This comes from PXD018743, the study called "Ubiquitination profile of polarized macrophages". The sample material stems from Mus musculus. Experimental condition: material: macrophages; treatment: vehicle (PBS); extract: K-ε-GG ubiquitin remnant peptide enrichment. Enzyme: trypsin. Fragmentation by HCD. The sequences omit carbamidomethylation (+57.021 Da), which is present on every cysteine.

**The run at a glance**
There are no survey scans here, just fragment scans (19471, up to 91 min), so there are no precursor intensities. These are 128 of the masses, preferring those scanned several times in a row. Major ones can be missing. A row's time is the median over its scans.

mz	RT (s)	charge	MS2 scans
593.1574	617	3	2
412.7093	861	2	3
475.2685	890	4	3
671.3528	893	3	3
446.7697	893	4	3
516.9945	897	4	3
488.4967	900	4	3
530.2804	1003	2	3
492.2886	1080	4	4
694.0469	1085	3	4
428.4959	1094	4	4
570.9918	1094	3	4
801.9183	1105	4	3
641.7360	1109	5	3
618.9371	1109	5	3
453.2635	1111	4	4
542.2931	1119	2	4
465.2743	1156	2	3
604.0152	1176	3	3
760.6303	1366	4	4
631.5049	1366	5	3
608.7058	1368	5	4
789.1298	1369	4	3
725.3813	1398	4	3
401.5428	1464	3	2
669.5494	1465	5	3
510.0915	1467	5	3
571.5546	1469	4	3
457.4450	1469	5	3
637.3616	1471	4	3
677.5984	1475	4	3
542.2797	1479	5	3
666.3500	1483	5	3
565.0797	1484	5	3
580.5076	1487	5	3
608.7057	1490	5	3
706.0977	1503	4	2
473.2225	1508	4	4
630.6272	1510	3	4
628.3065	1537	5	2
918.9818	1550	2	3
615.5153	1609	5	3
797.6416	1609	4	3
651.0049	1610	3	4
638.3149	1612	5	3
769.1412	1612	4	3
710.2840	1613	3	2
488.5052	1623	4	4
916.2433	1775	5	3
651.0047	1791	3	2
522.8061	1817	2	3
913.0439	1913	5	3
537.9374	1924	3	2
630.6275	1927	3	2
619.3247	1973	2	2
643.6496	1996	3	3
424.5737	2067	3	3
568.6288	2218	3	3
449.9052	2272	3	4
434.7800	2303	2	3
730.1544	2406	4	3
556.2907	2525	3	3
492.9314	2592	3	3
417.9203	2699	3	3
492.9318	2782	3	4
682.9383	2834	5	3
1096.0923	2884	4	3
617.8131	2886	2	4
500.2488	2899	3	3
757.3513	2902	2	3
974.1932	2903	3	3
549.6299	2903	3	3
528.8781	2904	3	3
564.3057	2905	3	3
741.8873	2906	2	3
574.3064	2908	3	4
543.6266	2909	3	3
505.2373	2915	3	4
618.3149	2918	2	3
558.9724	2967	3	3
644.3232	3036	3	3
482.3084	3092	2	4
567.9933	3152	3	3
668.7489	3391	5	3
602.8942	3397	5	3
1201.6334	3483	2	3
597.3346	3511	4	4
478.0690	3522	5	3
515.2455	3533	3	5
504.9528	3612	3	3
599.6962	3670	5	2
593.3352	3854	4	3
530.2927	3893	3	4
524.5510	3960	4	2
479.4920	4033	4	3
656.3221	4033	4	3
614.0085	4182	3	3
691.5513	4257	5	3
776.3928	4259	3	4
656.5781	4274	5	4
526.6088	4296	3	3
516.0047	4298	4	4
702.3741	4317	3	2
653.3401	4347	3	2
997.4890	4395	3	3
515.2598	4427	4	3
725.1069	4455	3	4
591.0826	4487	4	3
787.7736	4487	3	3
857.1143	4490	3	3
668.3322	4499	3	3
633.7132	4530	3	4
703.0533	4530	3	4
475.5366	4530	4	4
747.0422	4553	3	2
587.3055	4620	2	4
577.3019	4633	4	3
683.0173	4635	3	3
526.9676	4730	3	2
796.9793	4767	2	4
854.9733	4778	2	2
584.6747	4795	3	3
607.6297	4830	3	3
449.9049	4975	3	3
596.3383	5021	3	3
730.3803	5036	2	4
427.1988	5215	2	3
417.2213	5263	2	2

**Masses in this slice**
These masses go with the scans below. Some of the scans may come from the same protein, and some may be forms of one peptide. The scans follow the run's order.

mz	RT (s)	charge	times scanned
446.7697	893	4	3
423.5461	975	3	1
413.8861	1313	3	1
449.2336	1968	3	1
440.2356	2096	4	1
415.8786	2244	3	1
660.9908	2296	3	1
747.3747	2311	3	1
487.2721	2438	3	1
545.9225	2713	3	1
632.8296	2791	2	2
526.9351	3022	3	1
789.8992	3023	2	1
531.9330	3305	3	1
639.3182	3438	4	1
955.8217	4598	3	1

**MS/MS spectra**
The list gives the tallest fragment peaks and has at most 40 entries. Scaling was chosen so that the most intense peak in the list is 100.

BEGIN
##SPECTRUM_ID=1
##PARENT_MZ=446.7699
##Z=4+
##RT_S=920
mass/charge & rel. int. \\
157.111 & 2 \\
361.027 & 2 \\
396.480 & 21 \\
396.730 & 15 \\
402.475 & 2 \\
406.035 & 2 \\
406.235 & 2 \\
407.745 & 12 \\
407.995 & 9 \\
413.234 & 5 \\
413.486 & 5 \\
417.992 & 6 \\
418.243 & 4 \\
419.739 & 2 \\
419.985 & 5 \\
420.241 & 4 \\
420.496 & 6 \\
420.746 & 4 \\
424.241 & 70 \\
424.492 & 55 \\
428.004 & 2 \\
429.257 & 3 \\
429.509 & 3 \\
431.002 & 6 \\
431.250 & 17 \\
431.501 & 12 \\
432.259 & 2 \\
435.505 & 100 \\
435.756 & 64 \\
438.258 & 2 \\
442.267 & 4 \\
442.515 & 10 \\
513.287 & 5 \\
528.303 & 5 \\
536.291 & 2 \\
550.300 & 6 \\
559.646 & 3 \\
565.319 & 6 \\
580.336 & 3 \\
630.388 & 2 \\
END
Peptide: not identified

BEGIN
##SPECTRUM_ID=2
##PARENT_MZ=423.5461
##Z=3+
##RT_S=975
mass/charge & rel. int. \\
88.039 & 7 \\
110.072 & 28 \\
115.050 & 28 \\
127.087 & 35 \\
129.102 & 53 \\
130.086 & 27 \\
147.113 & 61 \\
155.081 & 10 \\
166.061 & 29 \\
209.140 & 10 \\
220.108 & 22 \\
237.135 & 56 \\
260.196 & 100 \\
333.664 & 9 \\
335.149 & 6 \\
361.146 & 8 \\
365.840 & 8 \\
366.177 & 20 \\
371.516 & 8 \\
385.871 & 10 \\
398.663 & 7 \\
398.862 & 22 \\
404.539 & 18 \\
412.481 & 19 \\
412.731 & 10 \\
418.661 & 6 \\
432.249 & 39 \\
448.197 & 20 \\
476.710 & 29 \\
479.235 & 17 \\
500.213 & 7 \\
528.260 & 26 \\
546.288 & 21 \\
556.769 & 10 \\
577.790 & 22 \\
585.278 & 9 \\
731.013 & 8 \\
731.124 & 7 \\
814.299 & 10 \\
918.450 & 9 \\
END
Peptide: VHEK(gg)DNGDIK (prob. 0.99)
Source protein: Signal peptidase complex catalytic subunit SEC11C (Sec11c, Q9D8V7)
Fragment assignments:
mz,ion
147.11,y1
260.20,y2
432.25,y4
546.29,y5
585.28,y9(2+)
237.14,b2
366.18,b3
129.10,y1-H2O
130.09,y1-NH3
209.14,a2
88.04,D immonium
110.07,H immonium

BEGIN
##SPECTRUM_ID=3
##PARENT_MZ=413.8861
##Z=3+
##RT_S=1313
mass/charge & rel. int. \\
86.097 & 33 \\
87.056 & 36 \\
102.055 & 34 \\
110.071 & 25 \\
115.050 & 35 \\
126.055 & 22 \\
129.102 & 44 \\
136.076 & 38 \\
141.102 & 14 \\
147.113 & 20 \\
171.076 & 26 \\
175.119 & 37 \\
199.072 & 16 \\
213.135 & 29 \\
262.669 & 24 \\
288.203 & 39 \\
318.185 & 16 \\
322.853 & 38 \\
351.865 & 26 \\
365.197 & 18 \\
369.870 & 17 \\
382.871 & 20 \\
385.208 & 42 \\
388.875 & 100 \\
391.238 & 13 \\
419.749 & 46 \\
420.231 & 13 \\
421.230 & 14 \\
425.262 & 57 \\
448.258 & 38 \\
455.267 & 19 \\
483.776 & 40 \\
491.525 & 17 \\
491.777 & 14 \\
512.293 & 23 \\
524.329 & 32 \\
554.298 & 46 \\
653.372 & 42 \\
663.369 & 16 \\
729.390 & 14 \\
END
Peptide: ESGAK(gg)EVHIR (prob. 0.99)
Source protein: Amidophosphoribosyltransferase (Ppat, Q8CIH9)
Fragment assignments:
mz,ion
175.12,y1
288.20,y2
425.26,y3
213.14,y3(2+)
524.33,y4
262.67,y4(2+)
653.37,y5
448.26,y6(2+)
483.78,y7(2+)
322.85,y7(3+)
512.29,y8(2+)
318.19,y5-H2O(2+)
199.07,b2-H2O
102.06,a1
86.10,L/I immonium
110.07,H immonium

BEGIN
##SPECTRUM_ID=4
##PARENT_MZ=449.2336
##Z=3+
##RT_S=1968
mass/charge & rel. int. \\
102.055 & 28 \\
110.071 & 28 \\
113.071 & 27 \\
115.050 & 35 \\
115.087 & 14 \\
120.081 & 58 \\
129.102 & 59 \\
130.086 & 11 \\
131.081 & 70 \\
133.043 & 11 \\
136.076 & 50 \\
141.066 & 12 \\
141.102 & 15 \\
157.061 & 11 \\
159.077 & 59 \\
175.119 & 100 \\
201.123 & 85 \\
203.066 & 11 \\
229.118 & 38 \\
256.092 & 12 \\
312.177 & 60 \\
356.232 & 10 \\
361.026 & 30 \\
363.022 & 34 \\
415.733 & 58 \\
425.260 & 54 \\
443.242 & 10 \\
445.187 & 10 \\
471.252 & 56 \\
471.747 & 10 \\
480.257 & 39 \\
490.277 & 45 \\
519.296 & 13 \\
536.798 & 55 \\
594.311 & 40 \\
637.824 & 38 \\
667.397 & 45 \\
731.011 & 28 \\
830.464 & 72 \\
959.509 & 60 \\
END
Peptide: ASDLEYK(gg)IHR (prob. 0.99)
Source protein: U3 small nucleolar RNA-associated protein 6 homolog (Utp6, Q8VCY6)
Fragment assignments:
mz,ion
175.12,y1
312.18,y2
425.26,y3
667.40,y4
830.46,y5
415.73,y5(2+)
959.51,y6
480.26,y6(2+)
536.80,y7(2+)
594.31,y8(2+)
637.82,y9(2+)
159.08,b2
471.25,y6-H2O(2+)
471.75,y6-NH3(2+)
141.07,b2-H2O
256.09,b3-H2O
131.08,a2
201.12,int(DL-CO)
203.07,int(SD)
229.12,int(DL)
356.23,int(K(gg)I)
519.30,int(YK(gg)I)
102.06,E immonium
110.07,H immonium
136.08,Y immonium

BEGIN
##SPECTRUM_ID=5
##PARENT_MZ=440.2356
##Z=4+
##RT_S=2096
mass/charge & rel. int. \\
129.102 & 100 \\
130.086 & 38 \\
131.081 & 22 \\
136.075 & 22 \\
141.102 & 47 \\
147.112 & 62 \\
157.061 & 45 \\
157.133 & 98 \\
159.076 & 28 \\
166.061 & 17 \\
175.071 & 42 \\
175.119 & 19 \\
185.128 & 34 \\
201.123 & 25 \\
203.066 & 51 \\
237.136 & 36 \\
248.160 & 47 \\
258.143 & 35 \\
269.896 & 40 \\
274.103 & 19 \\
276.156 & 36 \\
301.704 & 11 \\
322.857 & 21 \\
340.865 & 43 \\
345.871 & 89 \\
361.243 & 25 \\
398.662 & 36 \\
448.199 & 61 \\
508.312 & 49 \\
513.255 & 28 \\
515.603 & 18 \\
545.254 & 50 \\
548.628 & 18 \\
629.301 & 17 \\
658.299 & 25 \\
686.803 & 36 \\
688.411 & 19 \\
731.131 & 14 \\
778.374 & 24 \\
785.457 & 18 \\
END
Peptide: VHEKDNGDIK(gg)FLTK (prob. 0.95)
Source protein: Signal peptidase complex catalytic subunit SEC11C (Sec11c, Q9D8V7)
Fragment assignments:
mz,ion
147.11,y1
248.16,y2
361.24,y3
508.31,y4
237.14,b2
448.20,b8(2+)
129.10,y1-H2O
130.09,y1-NH3

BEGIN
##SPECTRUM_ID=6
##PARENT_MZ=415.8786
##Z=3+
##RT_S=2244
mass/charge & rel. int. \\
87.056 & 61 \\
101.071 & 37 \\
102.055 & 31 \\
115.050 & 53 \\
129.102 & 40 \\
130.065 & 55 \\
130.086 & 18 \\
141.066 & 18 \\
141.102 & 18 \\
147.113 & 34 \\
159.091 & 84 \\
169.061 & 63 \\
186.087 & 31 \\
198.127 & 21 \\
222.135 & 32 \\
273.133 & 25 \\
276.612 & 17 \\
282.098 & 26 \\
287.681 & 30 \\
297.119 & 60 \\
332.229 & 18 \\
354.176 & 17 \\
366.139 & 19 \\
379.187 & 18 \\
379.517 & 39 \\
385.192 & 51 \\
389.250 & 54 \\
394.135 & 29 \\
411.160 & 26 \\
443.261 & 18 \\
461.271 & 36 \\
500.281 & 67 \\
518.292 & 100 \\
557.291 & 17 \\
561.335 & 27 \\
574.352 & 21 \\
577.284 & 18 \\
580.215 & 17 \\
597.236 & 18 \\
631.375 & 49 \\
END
Peptide: EGQNWLEK(gg)K (prob. 0.99)
Source protein: Signal peptidase complex catalytic subunit SEC11C (Sec11c, Q9D8V7)
Fragment assignments:
mz,ion
147.11,y1
389.25,y2
518.29,y3
631.38,y4
129.10,y1-H2O
130.09,y1-NH3
500.28,y3-H2O
169.06,b2-H2O
297.12,b3-H2O
411.16,b4-H2O
597.24,b5-H2O
102.06,a1
186.09,int(GQ)
87.06,N immonium
101.07,Q immonium
159.09,W immonium

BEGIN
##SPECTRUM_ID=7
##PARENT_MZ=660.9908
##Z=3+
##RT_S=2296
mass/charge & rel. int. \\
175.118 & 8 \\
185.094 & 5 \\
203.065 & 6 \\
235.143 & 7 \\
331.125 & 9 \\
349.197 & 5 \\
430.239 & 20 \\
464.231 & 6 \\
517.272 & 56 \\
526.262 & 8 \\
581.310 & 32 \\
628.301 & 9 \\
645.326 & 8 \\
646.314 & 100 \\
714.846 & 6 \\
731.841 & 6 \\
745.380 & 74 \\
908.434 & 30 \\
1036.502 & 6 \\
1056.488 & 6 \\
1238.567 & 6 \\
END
Peptide: QTAK(gg)SISDQYVESPTGR (prob. 0.99)
Source protein: Sphingomyelin phosphodiesterase 4 (Smpd4, Q6ZPR5)
Fragment assignments:
mz,ion
175.12,y1
430.24,y4
517.27,y5
646.31,y6
745.38,y7
1036.50,y9
1238.57,y11
628.30,y6-H2O
526.26,b4-NH3
464.23,b8-H2O(2+)
1056.49,b9-NH3
203.07,int(SD)
331.13,int(SDQ)

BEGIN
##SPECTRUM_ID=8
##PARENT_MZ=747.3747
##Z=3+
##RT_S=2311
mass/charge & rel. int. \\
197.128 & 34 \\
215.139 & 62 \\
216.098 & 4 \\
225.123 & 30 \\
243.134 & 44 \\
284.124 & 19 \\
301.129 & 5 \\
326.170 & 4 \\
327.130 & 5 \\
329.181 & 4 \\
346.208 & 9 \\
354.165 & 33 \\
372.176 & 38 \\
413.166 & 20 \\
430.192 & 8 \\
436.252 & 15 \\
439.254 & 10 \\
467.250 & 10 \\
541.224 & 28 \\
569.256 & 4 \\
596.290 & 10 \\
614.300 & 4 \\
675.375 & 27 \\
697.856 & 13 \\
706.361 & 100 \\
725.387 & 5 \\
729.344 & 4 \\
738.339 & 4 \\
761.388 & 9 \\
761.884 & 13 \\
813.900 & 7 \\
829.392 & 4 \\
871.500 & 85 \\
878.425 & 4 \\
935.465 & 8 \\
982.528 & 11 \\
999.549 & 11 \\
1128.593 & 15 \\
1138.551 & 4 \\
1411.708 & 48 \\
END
Peptide: ELEIESQPGEEQPVSK(gg)QAK (prob. 0.99)
Source protein: U3 small nucleolar RNA-associated protein 6 homolog (Utp6, Q8VCY6)
Fragment assignments:
mz,ion
346.21,y3
675.38,y5
871.50,y7
436.25,y7(2+)
999.55,y8
1128.59,y9
1411.71,y12
706.36,y12(2+)
813.90,y14(2+)
878.43,y15(2+)
243.13,b2
372.18,b3
614.30,b5
829.39,b7
329.18,y3-NH3
982.53,y8-NH3
697.86,y12-NH3(2+)
761.39,y13-H2O(2+)
761.88,y13-NH3(2+)
225.12,b2-H2O
354.17,b3-H2O
467.25,b4-H2O
596.29,b5-H2O
215.14,a2
197.13,int(PV)
216.10,int(SQ)
284.12,int(PGE)
413.17,int(PGEE)
541.22,int(PGEEQ)
725.39,int(PVSK(gg)QA)

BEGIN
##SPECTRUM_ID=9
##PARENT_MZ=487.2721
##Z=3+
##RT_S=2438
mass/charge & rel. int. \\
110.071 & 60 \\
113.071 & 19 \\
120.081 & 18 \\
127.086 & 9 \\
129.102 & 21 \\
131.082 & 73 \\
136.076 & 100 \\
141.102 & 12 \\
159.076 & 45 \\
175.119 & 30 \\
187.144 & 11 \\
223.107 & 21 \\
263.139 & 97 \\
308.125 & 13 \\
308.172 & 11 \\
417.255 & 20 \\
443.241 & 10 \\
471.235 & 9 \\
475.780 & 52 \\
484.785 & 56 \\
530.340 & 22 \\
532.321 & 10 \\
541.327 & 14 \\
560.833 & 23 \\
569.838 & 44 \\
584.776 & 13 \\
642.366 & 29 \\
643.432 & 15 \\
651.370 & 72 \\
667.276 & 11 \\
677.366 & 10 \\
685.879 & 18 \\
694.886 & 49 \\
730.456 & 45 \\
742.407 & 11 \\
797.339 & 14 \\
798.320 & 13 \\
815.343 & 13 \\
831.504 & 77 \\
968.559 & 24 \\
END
Peptide: ASYGLHTSLLK(gg)R (prob. 0.99)
Source protein: Sphingomyelin phosphodiesterase 4 (Smpd4, Q6ZPR5)
Fragment assignments:
mz,ion
175.12,y1
417.26,y2
530.34,y3
730.46,y5
831.50,y6
968.56,y7
484.79,y7(2+)
541.33,y8(2+)
569.84,y9(2+)
651.37,y10(2+)
694.89,y11(2+)
159.08,b2
475.78,y7-H2O(2+)
532.32,y8-H2O(2+)
560.83,y9-H2O(2+)
642.37,y10-H2O(2+)
685.88,y11-H2O(2+)
131.08,a2
308.13,int(SYG)
308.17,int(GLH)
471.24,int(YGLH)
110.07,H immonium
136.08,Y immonium

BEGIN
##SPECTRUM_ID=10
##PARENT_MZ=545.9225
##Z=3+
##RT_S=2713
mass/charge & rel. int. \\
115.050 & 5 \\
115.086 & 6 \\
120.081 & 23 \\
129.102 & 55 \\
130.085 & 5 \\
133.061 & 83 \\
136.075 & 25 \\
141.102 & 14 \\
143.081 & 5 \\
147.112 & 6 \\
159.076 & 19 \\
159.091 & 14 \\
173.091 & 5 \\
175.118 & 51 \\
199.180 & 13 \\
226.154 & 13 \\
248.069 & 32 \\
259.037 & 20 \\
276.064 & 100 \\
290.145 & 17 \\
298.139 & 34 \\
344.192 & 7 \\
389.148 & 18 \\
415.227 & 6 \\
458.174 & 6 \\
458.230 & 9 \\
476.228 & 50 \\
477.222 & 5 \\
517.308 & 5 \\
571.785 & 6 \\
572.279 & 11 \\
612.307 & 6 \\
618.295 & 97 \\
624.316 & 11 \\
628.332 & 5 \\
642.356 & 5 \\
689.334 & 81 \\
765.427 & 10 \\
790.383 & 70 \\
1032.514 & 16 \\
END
Peptide: DCLSQK(gg)TAAAWDR (prob. 0.99)
Source protein: URB2 ribosome biogenesis 2 homolog (S. cerevisiae) (Urb2, E9Q7L1)
Fragment assignments:
mz,ion
175.12,y1
290.15,y2
476.23,y3
618.30,y5
689.33,y6
790.38,y7
1032.51,y8
276.06,b2
389.15,b3
571.79,y9-H2O(2+)
572.28,y9-NH3(2+)
458.17,b4-H2O
248.07,a2
115.09,int(AA-CO)
143.08,int(AA)
173.09,int(TA)
344.19,int(K(gg)T)
415.23,int(K(gg)TA)
159.09,W immonium

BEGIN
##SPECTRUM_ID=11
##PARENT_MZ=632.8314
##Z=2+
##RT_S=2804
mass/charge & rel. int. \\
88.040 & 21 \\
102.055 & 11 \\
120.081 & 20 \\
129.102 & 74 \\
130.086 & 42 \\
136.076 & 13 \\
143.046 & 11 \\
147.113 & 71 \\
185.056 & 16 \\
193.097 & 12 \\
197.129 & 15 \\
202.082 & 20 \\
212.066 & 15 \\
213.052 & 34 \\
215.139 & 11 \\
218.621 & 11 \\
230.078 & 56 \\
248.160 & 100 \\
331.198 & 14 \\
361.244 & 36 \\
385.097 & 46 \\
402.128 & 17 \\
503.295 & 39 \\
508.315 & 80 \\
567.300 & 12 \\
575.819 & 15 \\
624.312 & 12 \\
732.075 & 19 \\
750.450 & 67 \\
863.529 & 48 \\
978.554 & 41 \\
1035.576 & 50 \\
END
Against scan 5, the neutral mass is about 493.27 Da lighter. The peaks in common include scan 5's y1, y2, y3 and y4.
Peptide: DNGDIK(gg)FLTK (prob. 0.99)
Source protein: Signal peptidase complex catalytic subunit SEC11C (Sec11c, Q9D8V7)
Fragment assignments:
mz,ion
147.11,y1
248.16,y2
361.24,y3
508.32,y4
750.45,y5
863.53,y6
978.55,y7
1035.58,y8
230.08,b2
402.13,b4
129.10,y1-H2O
130.09,y1-NH3
212.07,b2-H2O
213.05,b2-NH3
385.10,b4-NH3
88.04,a1
202.08,a2
624.31,parent-NH3(2+)
197.13,int(LT-H2O)
215.14,int(LT)
503.30,int(IK(gg)F)
120.08,F immonium

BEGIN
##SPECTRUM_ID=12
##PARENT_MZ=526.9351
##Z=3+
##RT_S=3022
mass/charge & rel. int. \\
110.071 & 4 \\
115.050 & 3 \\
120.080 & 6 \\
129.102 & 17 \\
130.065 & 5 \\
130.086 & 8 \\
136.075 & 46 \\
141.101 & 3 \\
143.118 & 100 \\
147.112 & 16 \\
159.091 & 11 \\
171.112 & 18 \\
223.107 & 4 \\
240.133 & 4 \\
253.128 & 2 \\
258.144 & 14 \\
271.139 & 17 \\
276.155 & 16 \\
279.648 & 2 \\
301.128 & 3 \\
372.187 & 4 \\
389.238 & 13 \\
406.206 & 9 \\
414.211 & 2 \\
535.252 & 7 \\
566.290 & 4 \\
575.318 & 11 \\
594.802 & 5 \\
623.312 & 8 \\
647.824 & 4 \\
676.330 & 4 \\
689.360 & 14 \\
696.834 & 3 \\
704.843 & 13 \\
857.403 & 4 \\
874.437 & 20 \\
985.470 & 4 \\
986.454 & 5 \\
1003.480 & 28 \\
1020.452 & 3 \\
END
Peptide: GLYK(gg)EGQNWLEK (prob. 0.99)
Source protein: Signal peptidase complex catalytic subunit SEC11C (Sec11c, Q9D8V7)
Fragment assignments:
mz,ion
147.11,y1
276.16,y2
389.24,y3
575.32,y4
689.36,y5
874.44,y7
1003.48,y8
623.31,y9(2+)
704.84,y10(2+)
171.11,b2
129.10,y1-H2O
130.09,y1-NH3
258.14,y2-H2O
279.65,y4-NH3(2+)
985.47,y8-H2O
143.12,a2
301.13,int(NW)
372.19,int(K(gg)E)
406.21,int(YK(gg))
414.21,int(NWL)
535.25,int(YK(gg)E)
136.08,Y immonium
159.09,W immonium

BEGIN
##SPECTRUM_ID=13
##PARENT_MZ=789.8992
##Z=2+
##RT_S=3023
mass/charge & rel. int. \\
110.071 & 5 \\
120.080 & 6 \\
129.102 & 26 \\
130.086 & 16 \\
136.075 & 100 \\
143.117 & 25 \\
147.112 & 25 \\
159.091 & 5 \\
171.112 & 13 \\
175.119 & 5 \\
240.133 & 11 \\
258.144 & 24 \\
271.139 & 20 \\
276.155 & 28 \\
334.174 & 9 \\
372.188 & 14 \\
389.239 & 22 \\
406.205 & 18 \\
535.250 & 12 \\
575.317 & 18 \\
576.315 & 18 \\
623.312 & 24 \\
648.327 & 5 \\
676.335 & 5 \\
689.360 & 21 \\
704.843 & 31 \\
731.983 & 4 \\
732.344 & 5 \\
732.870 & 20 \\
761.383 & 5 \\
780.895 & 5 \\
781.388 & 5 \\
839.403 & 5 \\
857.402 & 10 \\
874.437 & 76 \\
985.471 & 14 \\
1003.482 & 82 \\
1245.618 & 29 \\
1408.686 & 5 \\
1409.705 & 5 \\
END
Same neutral mass as scan 12, at another charge and at about the same time. Recurring here: scan 12's y2, y3, y4, y5, y7, y8, y9(2+) and y10(2+).
Peptide: GLYK(gg)EGQNWLEK (prob. 0.99)
Source protein: Signal peptidase complex catalytic subunit SEC11C (Sec11c, Q9D8V7)
Fragment assignments:
mz,ion
147.11,y1
276.16,y2
389.24,y3
575.32,y4
689.36,y5
874.44,y7
1003.48,y8
1245.62,y9
623.31,y9(2+)
1408.69,y10
704.84,y10(2+)
761.38,y11(2+)
171.11,b2
334.17,b3
576.32,b4
129.10,y1-H2O
130.09,y1-NH3
258.14,y2-H2O
985.47,y8-H2O
143.12,a2
780.90,parent-H2O(2+)
781.39,parent-NH3(2+)
372.19,int(K(gg)E)
406.21,int(YK(gg))
535.25,int(YK(gg)E)
136.08,Y immonium
159.09,W immonium

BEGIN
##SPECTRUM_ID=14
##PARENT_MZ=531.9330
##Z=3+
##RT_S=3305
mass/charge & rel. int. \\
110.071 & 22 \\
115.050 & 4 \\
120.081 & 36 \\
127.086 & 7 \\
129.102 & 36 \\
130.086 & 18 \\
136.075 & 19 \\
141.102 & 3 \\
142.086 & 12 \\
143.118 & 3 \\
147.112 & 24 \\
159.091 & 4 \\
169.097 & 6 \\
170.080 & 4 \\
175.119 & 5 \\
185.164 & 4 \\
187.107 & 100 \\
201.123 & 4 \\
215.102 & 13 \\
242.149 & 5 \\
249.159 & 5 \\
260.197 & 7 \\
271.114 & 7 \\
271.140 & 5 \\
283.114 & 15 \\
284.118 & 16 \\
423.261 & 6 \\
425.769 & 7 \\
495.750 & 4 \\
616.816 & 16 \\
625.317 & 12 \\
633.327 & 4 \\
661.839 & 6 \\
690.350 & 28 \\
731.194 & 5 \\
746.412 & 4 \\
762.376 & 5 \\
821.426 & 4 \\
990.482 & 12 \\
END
Peptide: DVFK(gg)DLHSDYLK (prob. 0.99)
Source protein: URB2 ribosome biogenesis 2 homolog (S. cerevisiae) (Urb2, E9Q7L1)
Fragment assignments:
mz,ion
147.11,y1
260.20,y2
423.26,y3
625.32,y5
762.38,y6
990.48,y8
495.75,y8(2+)
616.82,y9(2+)
690.35,y10(2+)
215.10,b2
129.10,y1-H2O
130.09,y1-NH3
187.11,a2
110.07,H immonium
120.08,F immonium
136.08,Y immonium

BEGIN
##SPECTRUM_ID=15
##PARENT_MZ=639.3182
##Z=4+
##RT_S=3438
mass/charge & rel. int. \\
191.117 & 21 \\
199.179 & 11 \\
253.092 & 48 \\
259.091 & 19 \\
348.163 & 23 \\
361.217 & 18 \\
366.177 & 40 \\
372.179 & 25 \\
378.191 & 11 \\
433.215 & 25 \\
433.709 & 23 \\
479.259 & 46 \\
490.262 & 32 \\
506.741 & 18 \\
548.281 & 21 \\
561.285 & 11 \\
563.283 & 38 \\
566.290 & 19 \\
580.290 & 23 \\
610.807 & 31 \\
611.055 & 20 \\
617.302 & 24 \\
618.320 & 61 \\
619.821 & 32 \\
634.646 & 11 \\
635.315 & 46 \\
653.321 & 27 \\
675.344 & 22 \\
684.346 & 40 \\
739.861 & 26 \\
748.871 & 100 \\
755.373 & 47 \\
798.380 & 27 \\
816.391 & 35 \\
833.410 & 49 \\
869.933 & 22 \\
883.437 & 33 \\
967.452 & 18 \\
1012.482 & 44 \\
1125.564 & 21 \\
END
Peptide: HDLLSSYK(gg)EELLEQHQESVR (prob. 0.99)
Source protein: URB2 ribosome biogenesis 2 homolog (S. cerevisiae) (Urb2, E9Q7L1)
Fragment assignments:
mz,ion
361.22,y3
490.26,y4
618.32,y5
755.37,y6
378.19,y6(2+)
883.44,y7
1012.48,y8
506.74,y8(2+)
1125.56,y9
563.28,y9(2+)
619.82,y10(2+)
684.35,y11(2+)
748.87,y12(2+)
869.93,y13(2+)
580.29,y13(3+)
634.65,y14(3+)
253.09,b2
366.18,b3
479.26,b4
566.29,b5
653.32,b6
816.39,b7
433.22,y7-H2O(2+)
433.71,y7-NH3(2+)
675.34,y11-H2O(2+)
739.86,y12-H2O(2+)
348.16,b3-H2O
548.28,b5-H2O
635.32,b6-H2O
798.38,b7-H2O
259.09,int(EE)

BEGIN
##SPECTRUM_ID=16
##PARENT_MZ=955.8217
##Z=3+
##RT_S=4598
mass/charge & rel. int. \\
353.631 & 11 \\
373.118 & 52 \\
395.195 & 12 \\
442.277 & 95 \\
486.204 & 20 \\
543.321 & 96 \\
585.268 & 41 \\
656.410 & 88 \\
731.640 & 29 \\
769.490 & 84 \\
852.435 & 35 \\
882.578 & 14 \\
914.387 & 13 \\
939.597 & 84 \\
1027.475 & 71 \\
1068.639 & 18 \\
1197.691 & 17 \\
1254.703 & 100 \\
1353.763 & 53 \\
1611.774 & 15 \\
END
Peptide: DENGK(gg)QQLPDCIVGEEGLILTPLGR (prob. 0.99)
Source protein: Sphingomyelin phosphodiesterase 4 (Smpd4, Q6ZPR5)
Fragment assignments:
mz,ion
442.28,y4
543.32,y5
656.41,y6
769.49,y7
882.58,y8
939.60,y9
1068.64,y10
1197.69,y11
1254.70,y12
1353.76,y13
914.39,b7
1027.48,b8
373.12,int(PDC)
486.20,int(LPDC)
585.27,int(PDCIV)

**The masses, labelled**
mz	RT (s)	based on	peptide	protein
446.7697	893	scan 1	not assigned	-
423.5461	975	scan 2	VHEK(gg)DNGDIK	Sec11c
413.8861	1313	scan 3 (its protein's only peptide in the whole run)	ESGAK(gg)EVHIR	Ppat (rests on one peptide)
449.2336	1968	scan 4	ASDLEYK(gg)IHR	Utp6
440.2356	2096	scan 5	VHEKDNGDIK(gg)FLTK	Sec11c
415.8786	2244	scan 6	EGQNWLEK(gg)K	Sec11c
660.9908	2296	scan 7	QTAK(gg)SISDQYVESPTGR	Smpd4
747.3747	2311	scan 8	ELEIESQPGEEQPVSK(gg)QAK	Utp6
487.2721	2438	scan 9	ASYGLHTSLLK(gg)R	Smpd4
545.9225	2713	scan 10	DCLSQK(gg)TAAAWDR	Urb2
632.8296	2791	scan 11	DNGDIK(gg)FLTK	Sec11c
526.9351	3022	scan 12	GLYK(gg)EGQNWLEK	Sec11c
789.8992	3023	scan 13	GLYK(gg)EGQNWLEK	Sec11c
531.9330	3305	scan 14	DVFK(gg)DLHSDYLK	Urb2
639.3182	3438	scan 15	HDLLSSYK(gg)EELLEQHQESVR	Urb2
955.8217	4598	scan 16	DENGK(gg)QQLPDCIVGEEGLILTPLGR	Smpd4

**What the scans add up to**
- Scans 2, 5, 6, 11, 12 and 13: 5 peptides of Signal peptidase complex catalytic subunit SEC11C (Sec11c, Q9D8V7). These scans cover residues 113-126 and 136-148 of its 192 residues.
- Scans 4 and 8: 2 peptides of U3 small nucleolar RNA-associated protein 6 homolog (Utp6, Q8VCY6). These scans cover residues 37-46 and 281-299 of its 597 residues.
- Scans 7, 9 and 16: 3 peptides of Sphingomyelin phosphodiesterase 4 (Smpd4, Q6ZPR5). These scans cover residues 227-238, 562-578 and 645-669 of its 823 residues.
- Scans 10, 14 and 15: 3 peptides of URB2 ribosome biogenesis 2 homolog (S. cerevisiae) (Urb2, E9Q7L1). These scans cover residues 248-267, 713-725 and 1499-1510 of its 1524 residues.